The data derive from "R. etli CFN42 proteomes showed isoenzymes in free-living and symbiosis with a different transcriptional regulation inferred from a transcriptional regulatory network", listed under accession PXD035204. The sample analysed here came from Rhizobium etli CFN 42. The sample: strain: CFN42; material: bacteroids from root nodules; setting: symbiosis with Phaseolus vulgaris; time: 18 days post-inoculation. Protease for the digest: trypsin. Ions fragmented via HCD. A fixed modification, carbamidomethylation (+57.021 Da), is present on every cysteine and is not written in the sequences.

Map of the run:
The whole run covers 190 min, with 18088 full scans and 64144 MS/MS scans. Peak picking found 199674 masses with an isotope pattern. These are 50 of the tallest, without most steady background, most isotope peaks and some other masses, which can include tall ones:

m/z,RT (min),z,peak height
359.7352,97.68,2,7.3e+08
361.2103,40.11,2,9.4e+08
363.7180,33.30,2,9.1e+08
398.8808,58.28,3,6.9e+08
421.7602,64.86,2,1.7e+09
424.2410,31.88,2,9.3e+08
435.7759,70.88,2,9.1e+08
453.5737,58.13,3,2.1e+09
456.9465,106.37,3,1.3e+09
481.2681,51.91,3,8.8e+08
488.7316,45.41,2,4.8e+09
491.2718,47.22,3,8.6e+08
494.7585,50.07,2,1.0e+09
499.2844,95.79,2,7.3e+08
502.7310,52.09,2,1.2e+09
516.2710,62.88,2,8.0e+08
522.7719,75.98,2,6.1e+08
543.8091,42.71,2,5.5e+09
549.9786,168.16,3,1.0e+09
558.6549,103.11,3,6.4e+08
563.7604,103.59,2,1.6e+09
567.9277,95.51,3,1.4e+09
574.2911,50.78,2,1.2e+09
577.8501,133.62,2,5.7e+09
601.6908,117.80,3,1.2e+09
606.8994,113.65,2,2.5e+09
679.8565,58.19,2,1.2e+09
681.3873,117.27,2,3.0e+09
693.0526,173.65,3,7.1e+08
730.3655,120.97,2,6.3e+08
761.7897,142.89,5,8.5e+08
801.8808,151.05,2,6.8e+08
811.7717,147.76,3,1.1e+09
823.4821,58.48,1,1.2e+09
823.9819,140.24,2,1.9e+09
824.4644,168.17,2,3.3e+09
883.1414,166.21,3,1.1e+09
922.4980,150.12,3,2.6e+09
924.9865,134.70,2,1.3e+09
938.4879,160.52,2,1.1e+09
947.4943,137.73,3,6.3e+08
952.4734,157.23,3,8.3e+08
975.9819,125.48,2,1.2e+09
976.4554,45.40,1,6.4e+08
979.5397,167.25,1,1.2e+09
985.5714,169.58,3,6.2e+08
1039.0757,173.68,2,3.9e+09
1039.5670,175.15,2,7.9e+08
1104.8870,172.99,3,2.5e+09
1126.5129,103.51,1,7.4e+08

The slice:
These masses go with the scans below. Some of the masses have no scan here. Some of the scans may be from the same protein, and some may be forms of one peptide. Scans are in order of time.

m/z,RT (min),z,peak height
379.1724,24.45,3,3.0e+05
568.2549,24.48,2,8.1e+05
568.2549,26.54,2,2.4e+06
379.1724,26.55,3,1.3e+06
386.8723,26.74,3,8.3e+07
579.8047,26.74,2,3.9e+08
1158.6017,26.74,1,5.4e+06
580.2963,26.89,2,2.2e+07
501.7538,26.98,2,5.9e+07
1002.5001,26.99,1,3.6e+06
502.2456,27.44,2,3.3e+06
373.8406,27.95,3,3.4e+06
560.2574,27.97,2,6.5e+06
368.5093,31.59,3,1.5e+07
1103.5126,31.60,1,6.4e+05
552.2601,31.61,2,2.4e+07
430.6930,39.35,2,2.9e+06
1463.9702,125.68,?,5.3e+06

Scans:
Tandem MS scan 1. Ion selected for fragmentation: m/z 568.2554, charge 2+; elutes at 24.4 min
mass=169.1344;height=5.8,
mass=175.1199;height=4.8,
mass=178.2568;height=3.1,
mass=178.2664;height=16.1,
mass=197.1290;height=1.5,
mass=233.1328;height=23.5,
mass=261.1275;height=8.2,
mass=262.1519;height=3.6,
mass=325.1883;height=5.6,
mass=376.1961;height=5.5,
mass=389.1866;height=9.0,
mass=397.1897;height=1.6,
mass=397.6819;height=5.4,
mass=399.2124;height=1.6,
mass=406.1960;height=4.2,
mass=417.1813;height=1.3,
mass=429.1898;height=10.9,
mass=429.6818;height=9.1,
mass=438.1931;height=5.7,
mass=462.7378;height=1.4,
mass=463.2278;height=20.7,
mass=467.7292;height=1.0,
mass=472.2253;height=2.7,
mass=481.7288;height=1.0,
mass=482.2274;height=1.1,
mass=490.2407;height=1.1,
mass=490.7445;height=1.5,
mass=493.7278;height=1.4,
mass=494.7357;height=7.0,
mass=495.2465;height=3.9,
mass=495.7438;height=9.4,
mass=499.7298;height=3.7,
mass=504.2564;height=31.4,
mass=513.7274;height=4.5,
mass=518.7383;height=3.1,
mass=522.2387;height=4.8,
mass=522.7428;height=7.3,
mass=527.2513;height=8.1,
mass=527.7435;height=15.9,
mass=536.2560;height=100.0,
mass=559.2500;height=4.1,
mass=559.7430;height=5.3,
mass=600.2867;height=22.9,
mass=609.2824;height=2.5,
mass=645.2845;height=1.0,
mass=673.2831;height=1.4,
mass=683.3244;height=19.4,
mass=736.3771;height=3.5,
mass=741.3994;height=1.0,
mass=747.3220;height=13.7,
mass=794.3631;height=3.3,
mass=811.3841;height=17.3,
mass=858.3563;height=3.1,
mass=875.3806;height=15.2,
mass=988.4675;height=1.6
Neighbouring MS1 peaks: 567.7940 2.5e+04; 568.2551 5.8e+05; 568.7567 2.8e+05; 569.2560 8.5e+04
Ions assigned:
175.1199	y1 +R
262.1519	y2 +S
376.1961	y3 +N
463.2278	y4 +S
600.2867	y5 +H
747.3220	y6 +M(ox)
875.3806	y7 +Q
438.1931	y7++
988.4675	y8 +L
494.7357	y8++
261.1275	b2 +M(ox)L
389.1866	b3 +Q
673.2831	b5 +M(ox)H
683.3244	y6-CH4SO
811.3841	y7-CH4SO
858.3563	y7-NH3
406.1960	y7-CH4SO++
429.1898	y7-H2O++
429.6818	y7-NH3++
462.7378	y8-CH4SO++
197.1290	b2-CH4SO
325.1883	b3-CH4SO
472.2253	b4-CH4SO
609.2824	b5-CH4SO
233.1328	a2
645.2845	a5
536.2560	prec-CH4SO++
559.2500	prec-H2O++
559.7430	prec-NH3++
Possible identities:
1. M(ox)LQM(ox)HSNSR 99%
Protein: Elongation factor G (fusA, Q2K9L9)

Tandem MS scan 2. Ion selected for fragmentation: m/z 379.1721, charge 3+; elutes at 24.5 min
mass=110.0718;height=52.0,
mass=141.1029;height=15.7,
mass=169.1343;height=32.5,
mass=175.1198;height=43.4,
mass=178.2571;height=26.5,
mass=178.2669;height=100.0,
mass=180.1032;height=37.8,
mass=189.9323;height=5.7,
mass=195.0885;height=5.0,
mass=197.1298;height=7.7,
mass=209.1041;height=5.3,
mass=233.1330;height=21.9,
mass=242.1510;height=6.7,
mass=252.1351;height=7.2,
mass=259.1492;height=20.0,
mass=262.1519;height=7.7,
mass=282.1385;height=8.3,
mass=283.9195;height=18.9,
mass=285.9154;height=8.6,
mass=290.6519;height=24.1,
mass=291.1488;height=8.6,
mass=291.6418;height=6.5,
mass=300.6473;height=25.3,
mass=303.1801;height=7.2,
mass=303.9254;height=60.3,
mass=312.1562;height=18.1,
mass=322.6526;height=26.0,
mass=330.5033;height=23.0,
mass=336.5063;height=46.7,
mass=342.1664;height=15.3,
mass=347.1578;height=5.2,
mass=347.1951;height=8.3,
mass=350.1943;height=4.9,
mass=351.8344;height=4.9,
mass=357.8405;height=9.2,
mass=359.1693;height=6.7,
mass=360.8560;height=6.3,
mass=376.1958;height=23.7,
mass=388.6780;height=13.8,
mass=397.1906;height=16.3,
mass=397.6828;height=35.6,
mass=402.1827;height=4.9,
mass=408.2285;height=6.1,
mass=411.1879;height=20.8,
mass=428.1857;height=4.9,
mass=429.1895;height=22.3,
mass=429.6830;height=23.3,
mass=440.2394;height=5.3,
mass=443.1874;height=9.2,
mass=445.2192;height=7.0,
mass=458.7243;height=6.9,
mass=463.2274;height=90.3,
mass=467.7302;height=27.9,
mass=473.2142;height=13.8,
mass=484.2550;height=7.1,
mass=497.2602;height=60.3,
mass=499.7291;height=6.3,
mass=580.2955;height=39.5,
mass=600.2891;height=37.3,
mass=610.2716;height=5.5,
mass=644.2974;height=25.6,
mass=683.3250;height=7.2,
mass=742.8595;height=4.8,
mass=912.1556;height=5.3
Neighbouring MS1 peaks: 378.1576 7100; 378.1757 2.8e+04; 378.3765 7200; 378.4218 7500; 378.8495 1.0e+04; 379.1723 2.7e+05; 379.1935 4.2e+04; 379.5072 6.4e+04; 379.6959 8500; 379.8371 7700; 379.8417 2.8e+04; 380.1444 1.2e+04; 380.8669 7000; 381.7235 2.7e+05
Same neutral mass as scan 1, in a different charge state and at about the same time. Recurring here: that scan's y1, y2, y3, y4 and y5.
Ions assigned:
175.1198	y1 +R
262.1519	y2 +S
376.1958	y3 +N
463.2274	y4 +S
600.2891	y5 +H
300.6473	y5++
359.1693	y3-NH3
445.2192	y4-H2O
291.6418	y5-H2O++
683.3250	y6-CH4SO
429.1895	y7-H2O++
429.6830	y7-NH3++
197.1298	b2-CH4SO
233.1330	a2
357.8405	prec-CH4SO+++
110.0718	H immonium
Possible identities:
1. M(ox)LQM(ox)HSNSR 98%
Protein: Elongation factor G (fusA, Q2K9L9)

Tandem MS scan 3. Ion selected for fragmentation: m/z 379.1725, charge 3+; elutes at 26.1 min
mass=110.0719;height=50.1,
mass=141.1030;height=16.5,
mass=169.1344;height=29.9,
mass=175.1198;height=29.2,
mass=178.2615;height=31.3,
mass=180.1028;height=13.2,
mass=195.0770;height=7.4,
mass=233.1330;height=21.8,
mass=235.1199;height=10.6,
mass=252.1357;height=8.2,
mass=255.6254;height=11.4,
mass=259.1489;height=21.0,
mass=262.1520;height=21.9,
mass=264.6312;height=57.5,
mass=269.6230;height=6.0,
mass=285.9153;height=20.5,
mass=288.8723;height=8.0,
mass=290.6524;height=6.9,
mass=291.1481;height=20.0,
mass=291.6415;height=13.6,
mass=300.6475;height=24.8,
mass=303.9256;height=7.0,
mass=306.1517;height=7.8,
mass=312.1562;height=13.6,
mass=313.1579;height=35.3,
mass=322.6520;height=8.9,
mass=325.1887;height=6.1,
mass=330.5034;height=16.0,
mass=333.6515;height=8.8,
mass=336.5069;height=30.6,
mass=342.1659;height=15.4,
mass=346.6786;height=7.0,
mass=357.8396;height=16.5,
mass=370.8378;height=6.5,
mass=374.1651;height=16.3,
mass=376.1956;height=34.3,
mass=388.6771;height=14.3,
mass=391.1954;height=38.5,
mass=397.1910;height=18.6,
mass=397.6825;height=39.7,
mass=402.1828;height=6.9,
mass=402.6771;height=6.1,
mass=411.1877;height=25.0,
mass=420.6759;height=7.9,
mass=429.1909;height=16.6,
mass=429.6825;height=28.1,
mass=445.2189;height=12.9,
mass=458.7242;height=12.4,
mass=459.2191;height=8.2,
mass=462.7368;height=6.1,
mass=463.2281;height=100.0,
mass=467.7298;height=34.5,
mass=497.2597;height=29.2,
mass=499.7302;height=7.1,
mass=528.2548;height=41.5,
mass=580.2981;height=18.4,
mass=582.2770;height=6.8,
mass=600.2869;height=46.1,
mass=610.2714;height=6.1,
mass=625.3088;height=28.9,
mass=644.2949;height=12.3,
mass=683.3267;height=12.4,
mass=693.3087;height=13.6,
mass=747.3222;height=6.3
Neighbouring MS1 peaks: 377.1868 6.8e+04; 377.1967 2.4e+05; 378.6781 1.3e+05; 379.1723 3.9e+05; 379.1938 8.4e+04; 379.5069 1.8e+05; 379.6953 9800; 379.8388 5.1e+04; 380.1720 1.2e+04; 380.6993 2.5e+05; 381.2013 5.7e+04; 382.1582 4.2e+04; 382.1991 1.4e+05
The same neutral mass as scan 1, at another charge, but 2 min later. Recurring here: scan 1's y1, y2, y3, y4, y5 and y6.
Ions assigned:
175.1198	y1 +R
262.1520	y2 +S
376.1956	y3 +N
463.2281	y4 +S
600.2869	y5 +H
300.6475	y5++
747.3222	y6 +M(ox)
374.1651	y6++
445.2189	y4-H2O
582.2770	y5-H2O
291.6415	y5-H2O++
683.3267	y6-CH4SO
342.1659	y6-CH4SO++
429.1909	y7-H2O++
429.6825	y7-NH3++
325.1887	b3-CH4SO
233.1330	a2
357.8396	prec-CH4SO+++
110.0719	H immonium
Possible identities:
1. M(ox)LQM(ox)HSNSR 99%
Protein: Elongation factor G (fusA, Q2K9L9)

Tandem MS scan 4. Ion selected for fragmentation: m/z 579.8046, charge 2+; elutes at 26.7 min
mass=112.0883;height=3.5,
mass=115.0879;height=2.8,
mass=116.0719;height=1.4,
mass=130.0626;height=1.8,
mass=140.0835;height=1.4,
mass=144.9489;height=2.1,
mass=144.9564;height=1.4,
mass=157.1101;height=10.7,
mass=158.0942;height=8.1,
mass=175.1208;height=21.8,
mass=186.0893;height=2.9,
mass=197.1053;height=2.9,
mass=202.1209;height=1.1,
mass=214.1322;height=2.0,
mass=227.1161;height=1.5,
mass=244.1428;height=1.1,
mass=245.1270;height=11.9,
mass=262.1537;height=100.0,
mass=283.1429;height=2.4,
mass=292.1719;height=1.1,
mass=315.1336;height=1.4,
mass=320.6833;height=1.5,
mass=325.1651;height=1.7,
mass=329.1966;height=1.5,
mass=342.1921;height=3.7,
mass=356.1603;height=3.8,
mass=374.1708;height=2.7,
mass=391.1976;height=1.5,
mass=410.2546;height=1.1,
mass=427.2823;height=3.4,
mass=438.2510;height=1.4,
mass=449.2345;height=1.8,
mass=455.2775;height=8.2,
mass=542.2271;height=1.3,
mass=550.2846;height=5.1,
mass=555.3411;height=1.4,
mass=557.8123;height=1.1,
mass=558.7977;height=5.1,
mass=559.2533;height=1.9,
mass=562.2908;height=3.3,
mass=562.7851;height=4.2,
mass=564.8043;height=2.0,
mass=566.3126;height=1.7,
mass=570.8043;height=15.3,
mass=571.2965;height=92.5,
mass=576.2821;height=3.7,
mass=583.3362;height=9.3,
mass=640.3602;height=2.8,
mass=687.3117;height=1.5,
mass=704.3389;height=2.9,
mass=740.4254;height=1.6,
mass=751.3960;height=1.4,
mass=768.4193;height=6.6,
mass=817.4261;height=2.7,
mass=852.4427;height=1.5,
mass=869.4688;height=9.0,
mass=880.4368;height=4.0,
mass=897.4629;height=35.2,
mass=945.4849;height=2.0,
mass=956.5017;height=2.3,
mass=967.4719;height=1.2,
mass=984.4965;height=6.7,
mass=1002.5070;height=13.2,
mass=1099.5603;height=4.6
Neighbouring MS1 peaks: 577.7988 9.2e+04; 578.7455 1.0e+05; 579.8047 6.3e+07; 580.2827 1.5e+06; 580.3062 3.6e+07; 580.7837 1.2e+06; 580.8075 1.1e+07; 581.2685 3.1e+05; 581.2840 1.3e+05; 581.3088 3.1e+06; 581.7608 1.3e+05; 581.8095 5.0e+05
Ions assigned:
175.1208	y1 +R
262.1537	y2 +S
391.1976	y3 +E
576.2821	y5 +GQ
704.3389	y6 +Q
817.4261	y7 +I
945.4849	y8 +Q
1002.5070	y9 +G
214.1322	b2 +RG
342.1921	b3 +Q
455.2775	b4 +I
583.3362	b5 +Q
292.1719	b5++
640.3602	b6 +G
320.6833	b6++
768.4193	b7 +Q
897.4629	b8 +E
449.2345	b8++
984.4965	b9 +S
157.1101	y1-H2O
158.0942	y1-NH3
244.1428	y2-H2O
245.1270	y2-NH3
374.1708	y3-NH3
559.2533	y5-NH3
687.3117	y6-NH3
197.1053	b2-NH3
325.1651	b3-NH3
438.2510	b4-NH3
566.3126	b5-NH3
751.3960	b7-NH3
880.4368	b8-NH3
967.4719	b9-NH3
427.2823	a4
555.3411	a5
740.4254	a7
869.4688	a8
956.5017	a9
570.8043	prec-H2O++
571.2965	prec-NH3++
186.0893	internal GQ
315.1336	internal GQE
112.0883	R-NH3 immonium
Possible identities:
1. RGQIQGQESR 99%
Protein: Elongation factor G (fusA, Q2K9L9)

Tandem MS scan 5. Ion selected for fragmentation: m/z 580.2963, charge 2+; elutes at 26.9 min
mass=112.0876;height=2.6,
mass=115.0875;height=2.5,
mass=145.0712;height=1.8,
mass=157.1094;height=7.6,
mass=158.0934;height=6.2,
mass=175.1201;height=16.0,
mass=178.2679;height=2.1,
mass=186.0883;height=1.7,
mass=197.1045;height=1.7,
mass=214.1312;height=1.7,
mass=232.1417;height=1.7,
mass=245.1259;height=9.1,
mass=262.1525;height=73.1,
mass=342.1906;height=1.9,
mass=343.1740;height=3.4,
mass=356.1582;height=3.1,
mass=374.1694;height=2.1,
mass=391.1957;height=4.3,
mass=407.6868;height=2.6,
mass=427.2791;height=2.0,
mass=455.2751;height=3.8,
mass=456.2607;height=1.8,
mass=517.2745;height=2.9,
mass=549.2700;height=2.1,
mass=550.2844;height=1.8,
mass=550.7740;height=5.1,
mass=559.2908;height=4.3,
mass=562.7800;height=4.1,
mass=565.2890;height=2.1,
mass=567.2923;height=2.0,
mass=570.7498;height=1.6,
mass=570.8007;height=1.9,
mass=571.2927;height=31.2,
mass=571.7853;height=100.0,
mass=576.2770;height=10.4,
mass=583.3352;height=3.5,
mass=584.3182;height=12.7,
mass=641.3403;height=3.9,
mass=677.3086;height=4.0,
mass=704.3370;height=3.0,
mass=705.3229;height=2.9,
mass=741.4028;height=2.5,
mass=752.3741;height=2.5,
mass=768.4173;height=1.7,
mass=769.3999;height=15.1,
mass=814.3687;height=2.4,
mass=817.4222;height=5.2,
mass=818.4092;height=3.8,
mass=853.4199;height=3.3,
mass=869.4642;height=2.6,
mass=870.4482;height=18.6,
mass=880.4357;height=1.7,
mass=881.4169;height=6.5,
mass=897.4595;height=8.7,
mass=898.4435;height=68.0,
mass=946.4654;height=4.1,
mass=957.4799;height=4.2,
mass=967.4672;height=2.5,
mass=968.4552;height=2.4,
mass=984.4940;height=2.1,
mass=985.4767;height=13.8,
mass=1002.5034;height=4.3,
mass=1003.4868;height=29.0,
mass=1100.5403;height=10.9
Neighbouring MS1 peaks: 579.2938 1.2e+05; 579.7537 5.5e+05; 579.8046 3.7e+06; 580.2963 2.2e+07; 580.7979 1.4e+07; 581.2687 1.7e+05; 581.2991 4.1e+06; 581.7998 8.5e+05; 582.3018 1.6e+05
Relative to scan 4, this peptide measures about 0.98 Da heavier. Recurring here: scan 4's b2, y1, y2, y3, y5, y6 and y7. Shifted by that mass: that scan's b3 to 343.1740, b4 to 456.2607, b5 to 584.3182, b6 to 641.3403, b7 to 769.3999.
Ions assigned:
175.1201	y1 +R
262.1525	y2 +S
391.1957	y3 +E
576.2770	y5 +GQ
704.3370	y6 +Q
817.4222	y7 +I
946.4654	y8 +Q(deam)
1003.4868	y9 +G
214.1312	b2 +RG
343.1740	b3 +Q(deam)
456.2607	b4 +I
584.3182	b5 +Q
641.3403	b6 +G
769.3999	b7 +Q
898.4435	b8 +E
985.4767	b9 +S
157.1094	y1-H2O
158.0934	y1-NH3
245.1259	y2-NH3
374.1694	y3-NH3
197.1045	b2-NH3
567.2923	b5-NH3
752.3741	b7-NH3
880.4357	b8-H2O
881.4169	b8-NH3
967.4672	b9-H2O
968.4552	b9-NH3
741.4028	a7
870.4482	a8
957.4799	a9
571.2927	prec-H2O++
571.7853	prec-NH3++
186.0883	internal QG
112.0876	R-NH3 immonium
Possible identities:
1. RGQ(deam)IQGQESR 75%
2. RGQIQ(deam)GQESR 25%
Protein: Elongation factor G (fusA, Q2K9L9)

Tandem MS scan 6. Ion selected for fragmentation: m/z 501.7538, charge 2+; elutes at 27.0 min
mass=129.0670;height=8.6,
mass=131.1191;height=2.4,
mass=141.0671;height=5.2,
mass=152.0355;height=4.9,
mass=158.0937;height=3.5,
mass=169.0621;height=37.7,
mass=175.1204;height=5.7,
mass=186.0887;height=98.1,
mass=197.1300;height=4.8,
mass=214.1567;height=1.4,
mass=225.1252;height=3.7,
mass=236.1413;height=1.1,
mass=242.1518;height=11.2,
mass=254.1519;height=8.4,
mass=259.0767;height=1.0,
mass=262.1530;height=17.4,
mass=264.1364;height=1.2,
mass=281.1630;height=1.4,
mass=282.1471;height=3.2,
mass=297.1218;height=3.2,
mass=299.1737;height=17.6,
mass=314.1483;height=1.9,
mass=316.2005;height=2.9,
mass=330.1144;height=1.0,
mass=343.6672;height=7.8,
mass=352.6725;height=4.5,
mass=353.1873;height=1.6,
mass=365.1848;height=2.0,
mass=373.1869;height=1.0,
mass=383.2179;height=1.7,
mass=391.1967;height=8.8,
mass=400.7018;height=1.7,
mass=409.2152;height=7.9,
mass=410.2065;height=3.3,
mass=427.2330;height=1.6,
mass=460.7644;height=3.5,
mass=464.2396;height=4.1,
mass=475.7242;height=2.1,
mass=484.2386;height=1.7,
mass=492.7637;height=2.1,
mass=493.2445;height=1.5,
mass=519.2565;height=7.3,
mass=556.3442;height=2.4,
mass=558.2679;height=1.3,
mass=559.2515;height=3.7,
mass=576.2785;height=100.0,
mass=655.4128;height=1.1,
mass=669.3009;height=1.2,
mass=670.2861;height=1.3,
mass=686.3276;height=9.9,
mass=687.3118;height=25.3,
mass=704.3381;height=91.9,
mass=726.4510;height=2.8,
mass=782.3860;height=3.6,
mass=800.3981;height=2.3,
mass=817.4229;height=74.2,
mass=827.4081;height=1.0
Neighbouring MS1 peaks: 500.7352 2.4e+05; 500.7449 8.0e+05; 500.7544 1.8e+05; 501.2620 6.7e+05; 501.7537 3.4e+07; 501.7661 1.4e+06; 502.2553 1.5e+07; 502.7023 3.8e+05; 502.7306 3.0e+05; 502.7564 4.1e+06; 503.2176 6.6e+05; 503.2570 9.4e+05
Against scan 4, the neutral mass is about 156.10 Da lighter. Recurring here: scan 4's y1, y2, y3, y5, y6 and y7. Shifted by that mass: scan 4's b3 to 186.0887 (b2 here), b4 to 299.1737 (b3 here), b5 to 427.2330 (b4 here).
Ions assigned:
175.1204	y1 +R
262.1530	y2 +S
391.1967	y3 +E
519.2565	y4 +Q
576.2785	y5 +G
704.3381	y6 +Q
352.6725	y6++
817.4229	y7 +I
409.2152	y7++
186.0887	b2 +GQ
299.1737	b3 +I
427.2330	b4 +Q
373.1869	y3-H2O
558.2679	y5-H2O
559.2515	y5-NH3
686.3276	y6-H2O
687.3118	y6-NH3
343.6672	y6-H2O++
800.3981	y7-NH3
400.7018	y7-NH3++
464.2396	y8-H2O++
169.0621	b2-NH3
281.1630	b3-H2O
282.1471	b3-NH3
410.2065	b4-NH3
158.0937	a2
493.2445	prec-NH3++
214.1567	internal QI-CO
242.1518	internal QI
314.1483	internal QGQ
Possible identities:
1. GQIQGQESR 99%
Protein: Elongation factor G (fusA, Q2K9L9)

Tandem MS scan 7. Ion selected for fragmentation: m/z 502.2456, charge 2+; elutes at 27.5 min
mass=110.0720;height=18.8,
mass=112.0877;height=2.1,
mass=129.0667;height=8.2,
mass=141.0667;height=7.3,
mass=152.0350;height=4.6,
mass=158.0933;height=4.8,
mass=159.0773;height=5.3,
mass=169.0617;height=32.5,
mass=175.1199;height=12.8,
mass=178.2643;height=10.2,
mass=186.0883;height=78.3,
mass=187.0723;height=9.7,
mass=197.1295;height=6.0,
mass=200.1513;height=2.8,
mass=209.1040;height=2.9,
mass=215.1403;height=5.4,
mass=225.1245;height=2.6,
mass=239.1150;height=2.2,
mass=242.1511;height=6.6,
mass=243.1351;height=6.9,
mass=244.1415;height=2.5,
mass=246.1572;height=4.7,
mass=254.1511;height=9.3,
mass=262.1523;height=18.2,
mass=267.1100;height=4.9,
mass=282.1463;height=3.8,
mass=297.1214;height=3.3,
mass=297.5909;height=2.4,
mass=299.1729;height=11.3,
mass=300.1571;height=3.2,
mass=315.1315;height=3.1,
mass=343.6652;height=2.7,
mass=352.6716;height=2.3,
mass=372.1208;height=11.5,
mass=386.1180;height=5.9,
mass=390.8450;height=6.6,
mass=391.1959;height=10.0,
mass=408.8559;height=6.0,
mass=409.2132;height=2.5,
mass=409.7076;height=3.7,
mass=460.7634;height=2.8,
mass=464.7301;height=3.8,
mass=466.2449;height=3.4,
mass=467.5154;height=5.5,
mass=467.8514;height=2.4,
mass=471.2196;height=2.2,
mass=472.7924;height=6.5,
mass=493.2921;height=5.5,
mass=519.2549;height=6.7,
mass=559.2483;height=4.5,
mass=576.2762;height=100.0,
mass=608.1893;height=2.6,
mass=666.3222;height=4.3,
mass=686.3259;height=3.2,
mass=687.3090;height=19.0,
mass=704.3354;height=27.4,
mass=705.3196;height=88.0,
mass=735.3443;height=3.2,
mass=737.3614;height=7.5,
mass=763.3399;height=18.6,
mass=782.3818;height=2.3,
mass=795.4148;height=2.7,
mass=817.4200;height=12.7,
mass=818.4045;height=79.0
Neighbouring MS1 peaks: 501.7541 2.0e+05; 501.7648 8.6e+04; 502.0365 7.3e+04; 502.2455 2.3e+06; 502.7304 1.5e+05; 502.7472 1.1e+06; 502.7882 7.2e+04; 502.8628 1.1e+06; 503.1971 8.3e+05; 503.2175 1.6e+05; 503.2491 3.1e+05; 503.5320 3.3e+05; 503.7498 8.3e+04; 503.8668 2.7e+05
Ions assigned:
175.1199	y1 +R
262.1523	y2 +S
391.1959	y3 +E
519.2549	y4 +Q
576.2762	y5 +G
705.3196	y6 +Q(deam)
818.4045	y7 +I
409.7076	y7++
186.0883	b2 +GQ
299.1729	b3 +I
244.1415	y2-H2O
559.2483	y5-NH3
687.3090	y6-H2O
464.7301	y8-H2O++
169.0617	b2-NH3
282.1463	b3-NH3
158.0933	a2
159.0773	internal Q(deam)G-CO
187.0723	internal Q(deam)G
215.1403	internal IQ(deam)-CO
242.1511	internal QI
243.1351	internal IQ(deam)
300.1571	internal IQ(deam)G
315.1315	internal Q(deam)GQ
112.0877	R-NH3 immonium
Possible identities:
1. GQIQ(deam)GQESR 40%
2. GQ(deam)IQGQESR 25%
3. none of these 35%
Protein: Elongation factor G (fusA, Q2K9L9), if the peptide is right

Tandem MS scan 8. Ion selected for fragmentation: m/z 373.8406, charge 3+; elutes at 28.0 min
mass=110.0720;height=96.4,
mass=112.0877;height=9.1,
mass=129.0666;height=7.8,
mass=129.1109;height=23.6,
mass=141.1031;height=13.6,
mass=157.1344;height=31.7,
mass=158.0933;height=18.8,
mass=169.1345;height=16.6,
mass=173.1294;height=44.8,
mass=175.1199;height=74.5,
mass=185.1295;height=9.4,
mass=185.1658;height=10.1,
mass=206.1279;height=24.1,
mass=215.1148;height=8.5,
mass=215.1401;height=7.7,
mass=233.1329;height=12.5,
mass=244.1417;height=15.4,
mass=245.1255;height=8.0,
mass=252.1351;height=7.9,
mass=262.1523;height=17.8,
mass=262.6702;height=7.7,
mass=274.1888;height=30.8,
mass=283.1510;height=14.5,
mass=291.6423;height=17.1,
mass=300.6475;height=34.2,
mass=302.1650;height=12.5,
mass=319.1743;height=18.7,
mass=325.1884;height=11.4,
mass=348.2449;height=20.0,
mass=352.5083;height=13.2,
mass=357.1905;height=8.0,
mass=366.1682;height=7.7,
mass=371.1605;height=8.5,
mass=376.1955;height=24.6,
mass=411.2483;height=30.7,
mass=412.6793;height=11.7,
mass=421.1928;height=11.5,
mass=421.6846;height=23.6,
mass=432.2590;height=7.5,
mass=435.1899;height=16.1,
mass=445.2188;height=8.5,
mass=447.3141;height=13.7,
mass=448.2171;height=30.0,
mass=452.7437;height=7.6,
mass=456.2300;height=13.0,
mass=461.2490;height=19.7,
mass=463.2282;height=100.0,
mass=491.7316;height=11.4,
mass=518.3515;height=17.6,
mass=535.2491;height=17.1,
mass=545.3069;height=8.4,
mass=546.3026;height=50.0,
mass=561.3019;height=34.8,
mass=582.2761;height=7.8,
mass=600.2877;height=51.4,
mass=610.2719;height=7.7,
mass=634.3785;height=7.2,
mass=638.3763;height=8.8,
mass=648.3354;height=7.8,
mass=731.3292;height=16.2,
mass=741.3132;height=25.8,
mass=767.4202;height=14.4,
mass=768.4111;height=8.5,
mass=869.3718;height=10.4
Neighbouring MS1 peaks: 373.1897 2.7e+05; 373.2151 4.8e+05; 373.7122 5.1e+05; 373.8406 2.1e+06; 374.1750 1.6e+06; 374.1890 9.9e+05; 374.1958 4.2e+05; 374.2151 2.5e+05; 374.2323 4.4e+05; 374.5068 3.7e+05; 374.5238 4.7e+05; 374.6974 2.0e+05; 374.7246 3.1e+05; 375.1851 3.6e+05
Relative to scan 2, this peptide measures about 15.99 Da lighter. Recurring here: that scan's y1, y2, y3, y4, y5 and y5++.
Ions assigned:
175.1199	y1 +R
262.1523	y2 +S
376.1955	y3 +N
463.2282	y4 +S
600.2877	y5 +H
300.6475	y5++
731.3292	y6 +M
366.1682	y6++
158.0933	y1-NH3
244.1417	y2-H2O
245.1255	y2-NH3
445.2188	y4-H2O
582.2761	y5-H2O
291.6423	y5-H2O++
421.1928	y7-H2O++
421.6846	y7-NH3++
325.1884	b3-CH4SO
456.2300	b4-CH4SO
233.1329	a2
352.5083	prec-CH4SO+++
110.0720	H immonium
112.0877	R-NH3 immonium
Possible identities:
1. M(ox)LQMHSNSR 99%
Protein: Elongation factor G (fusA, Q2K9L9)

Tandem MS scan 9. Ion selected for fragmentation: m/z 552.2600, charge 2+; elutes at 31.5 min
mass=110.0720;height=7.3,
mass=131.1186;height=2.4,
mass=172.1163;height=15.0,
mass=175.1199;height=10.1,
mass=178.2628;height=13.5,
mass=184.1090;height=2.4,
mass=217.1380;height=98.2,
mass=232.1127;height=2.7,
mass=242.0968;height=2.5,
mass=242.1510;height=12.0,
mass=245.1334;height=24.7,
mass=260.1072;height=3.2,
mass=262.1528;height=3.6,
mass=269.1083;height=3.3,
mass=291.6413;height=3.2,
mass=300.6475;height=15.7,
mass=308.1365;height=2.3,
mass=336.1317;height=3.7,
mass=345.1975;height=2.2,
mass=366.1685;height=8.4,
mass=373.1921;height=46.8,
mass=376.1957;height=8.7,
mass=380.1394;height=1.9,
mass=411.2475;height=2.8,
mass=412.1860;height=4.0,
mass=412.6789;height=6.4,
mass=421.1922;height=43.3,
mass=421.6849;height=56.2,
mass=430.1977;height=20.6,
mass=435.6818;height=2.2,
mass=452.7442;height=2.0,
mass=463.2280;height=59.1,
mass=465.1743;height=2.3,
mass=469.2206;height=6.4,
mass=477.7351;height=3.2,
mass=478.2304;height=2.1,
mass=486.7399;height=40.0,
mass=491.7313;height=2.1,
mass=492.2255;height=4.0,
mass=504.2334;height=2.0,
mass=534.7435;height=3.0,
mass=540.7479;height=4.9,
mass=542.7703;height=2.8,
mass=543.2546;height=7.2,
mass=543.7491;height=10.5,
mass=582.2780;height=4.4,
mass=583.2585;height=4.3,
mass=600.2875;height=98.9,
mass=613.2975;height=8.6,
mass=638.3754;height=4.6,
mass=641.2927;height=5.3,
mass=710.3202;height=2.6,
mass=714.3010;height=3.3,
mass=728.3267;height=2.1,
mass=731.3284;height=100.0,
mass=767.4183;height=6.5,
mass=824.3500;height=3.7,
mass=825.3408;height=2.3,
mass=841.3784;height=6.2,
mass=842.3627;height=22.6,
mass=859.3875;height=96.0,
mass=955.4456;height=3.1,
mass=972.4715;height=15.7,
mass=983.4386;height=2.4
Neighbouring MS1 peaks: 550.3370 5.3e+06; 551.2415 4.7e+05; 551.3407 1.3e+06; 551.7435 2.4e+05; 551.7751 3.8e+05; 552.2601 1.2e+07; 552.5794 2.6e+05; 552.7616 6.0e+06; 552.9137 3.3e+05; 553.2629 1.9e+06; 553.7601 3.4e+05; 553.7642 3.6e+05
Compared with scan 8, the neutral mass is about 15.99 Da lighter. Shared peaks include scan 8's y1, y2, y3, y4, y5, y5++, y6 and y6++.
Ions assigned:
175.1199	y1 +R
262.1528	y2 +S
376.1957	y3 +N
463.2280	y4 +S
600.2875	y5 +H
300.6475	y5++
731.3284	y6 +M
366.1685	y6++
859.3875	y7 +Q
430.1977	y7++
972.4715	y8 +L
486.7399	y8++
245.1334	b2 +ML
373.1921	b3 +Q
504.2334	b4 +M
641.2927	b5 +H
728.3267	b6 +S
842.3627	b7 +N
421.6849	b7++
582.2780	y5-H2O
583.2585	y5-NH3
291.6413	y5-H2O++
714.3010	y6-NH3
841.3784	y7-H2O
421.1922	y7-H2O++
955.4456	y8-NH3
477.7351	y8-H2O++
478.2304	y8-NH3++
710.3202	b6-H2O
824.3500	b7-H2O
825.3408	b7-NH3
412.6789	b7-H2O++
217.1380	a2
345.1975	a3
613.2975	a5
543.2546	prec-H2O++
543.7491	prec-NH3++
232.1127	internal QM-CO
242.1510	internal LQ
260.1072	internal QM
269.1083	internal MH
110.0720	H immonium
Possible identities:
1. MLQMHSNSR 99%
Protein: Elongation factor G (fusA, Q2K9L9)

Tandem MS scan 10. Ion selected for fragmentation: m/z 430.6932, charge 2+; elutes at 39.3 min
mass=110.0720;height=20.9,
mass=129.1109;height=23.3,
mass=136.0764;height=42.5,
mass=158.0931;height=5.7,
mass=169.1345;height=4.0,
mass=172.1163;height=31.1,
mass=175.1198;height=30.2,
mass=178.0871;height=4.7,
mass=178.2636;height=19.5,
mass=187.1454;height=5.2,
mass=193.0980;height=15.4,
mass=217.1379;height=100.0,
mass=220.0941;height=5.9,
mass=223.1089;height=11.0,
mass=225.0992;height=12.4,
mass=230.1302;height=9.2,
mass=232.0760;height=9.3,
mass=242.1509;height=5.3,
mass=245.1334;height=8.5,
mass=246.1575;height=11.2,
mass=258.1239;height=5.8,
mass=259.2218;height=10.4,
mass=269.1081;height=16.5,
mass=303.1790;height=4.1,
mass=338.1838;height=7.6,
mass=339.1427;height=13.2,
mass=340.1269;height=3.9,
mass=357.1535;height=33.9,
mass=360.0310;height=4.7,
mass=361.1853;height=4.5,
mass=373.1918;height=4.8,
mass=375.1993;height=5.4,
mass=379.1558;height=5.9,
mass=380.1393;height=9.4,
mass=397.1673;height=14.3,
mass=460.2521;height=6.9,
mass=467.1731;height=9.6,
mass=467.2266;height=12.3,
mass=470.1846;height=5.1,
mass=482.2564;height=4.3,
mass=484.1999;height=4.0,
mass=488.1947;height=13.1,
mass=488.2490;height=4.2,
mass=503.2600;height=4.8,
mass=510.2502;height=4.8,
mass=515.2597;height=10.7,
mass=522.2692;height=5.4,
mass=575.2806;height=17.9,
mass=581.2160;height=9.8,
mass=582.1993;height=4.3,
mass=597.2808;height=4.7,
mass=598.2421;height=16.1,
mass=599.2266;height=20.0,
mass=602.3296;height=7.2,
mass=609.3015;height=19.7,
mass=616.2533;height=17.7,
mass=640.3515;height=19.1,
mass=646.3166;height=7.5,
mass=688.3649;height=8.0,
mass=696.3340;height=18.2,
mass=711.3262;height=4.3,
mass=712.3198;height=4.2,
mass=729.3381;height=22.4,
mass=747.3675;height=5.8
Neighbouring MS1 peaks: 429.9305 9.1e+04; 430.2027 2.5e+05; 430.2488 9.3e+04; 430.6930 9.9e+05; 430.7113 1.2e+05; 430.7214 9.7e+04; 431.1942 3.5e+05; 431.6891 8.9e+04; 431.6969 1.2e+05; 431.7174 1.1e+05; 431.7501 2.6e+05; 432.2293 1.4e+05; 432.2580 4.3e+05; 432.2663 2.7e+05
Compared with scan 9, the neutral mass is about 243.13 Da lighter. Shared peaks include scan 9's b2 and b3. Shifted by that mass: scan 9's y4 to 220.0941 (y2 here), y5 to 357.1535 (y3 here), y6 to 488.1947 (y4 here), y7 to 616.2533 (y5 here), y8 to 729.3381 (y6 here).
Ions assigned:
220.0941	y2 +SN
357.1535	y3 +H
488.1947	y4 +M
616.2533	y5 +Q
729.3381	y6 +L
245.1334	b2 +ML
373.1918	b3 +Q
339.1427	y3-H2O
340.1269	y3-NH3
470.1846	y4-H2O
598.2421	y5-H2O
599.2266	y5-NH3
711.3262	y6-H2O
217.1379	a2
397.1673	internal QMH
484.1999	internal QMHS
510.2502	internal LQMH
110.0720	H immonium
Possible identities:
1. MLQMHSN 98%
Protein: Elongation factor G (fusA, Q2K9L9)

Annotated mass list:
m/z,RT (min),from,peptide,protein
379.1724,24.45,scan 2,M(ox)LQM(ox)HSNSR,fusA
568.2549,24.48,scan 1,M(ox)LQM(ox)HSNSR,fusA
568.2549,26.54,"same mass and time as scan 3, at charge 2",M(ox)LQM(ox)HSNSR,fusA
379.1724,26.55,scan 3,M(ox)LQM(ox)HSNSR,fusA
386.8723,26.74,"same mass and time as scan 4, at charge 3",RGQIQGQESR,fusA
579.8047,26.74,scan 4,RGQIQGQESR,fusA
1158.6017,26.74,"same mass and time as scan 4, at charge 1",RGQIQGQESR,fusA
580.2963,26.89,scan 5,RGQ(deam)IQGQESR (site uncertain),fusA
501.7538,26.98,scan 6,GQIQGQESR,fusA
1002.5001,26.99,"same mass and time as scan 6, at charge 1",GQIQGQESR,fusA
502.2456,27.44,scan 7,GQIQ(deam)GQESR (only a guess),"fusA, if the peptide is right"
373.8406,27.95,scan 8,M(ox)LQMHSNSR,fusA
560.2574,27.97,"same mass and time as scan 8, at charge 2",M(ox)LQMHSNSR,fusA
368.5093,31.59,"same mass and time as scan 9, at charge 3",MLQMHSNSR,fusA
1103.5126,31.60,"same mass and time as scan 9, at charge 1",MLQMHSNSR,fusA
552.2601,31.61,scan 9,MLQMHSNSR,fusA
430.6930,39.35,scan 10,MLQMHSN,fusA
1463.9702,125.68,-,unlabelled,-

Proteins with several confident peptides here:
- Scans 1, 2, 3, 4, 5, 6, 8, 9 and 10: 4 peptides of Elongation factor G (fusA, Q2K9L9). These scans cover residues 360-368 and 632-641 of its 699 residues. Scan 7 may belong here too.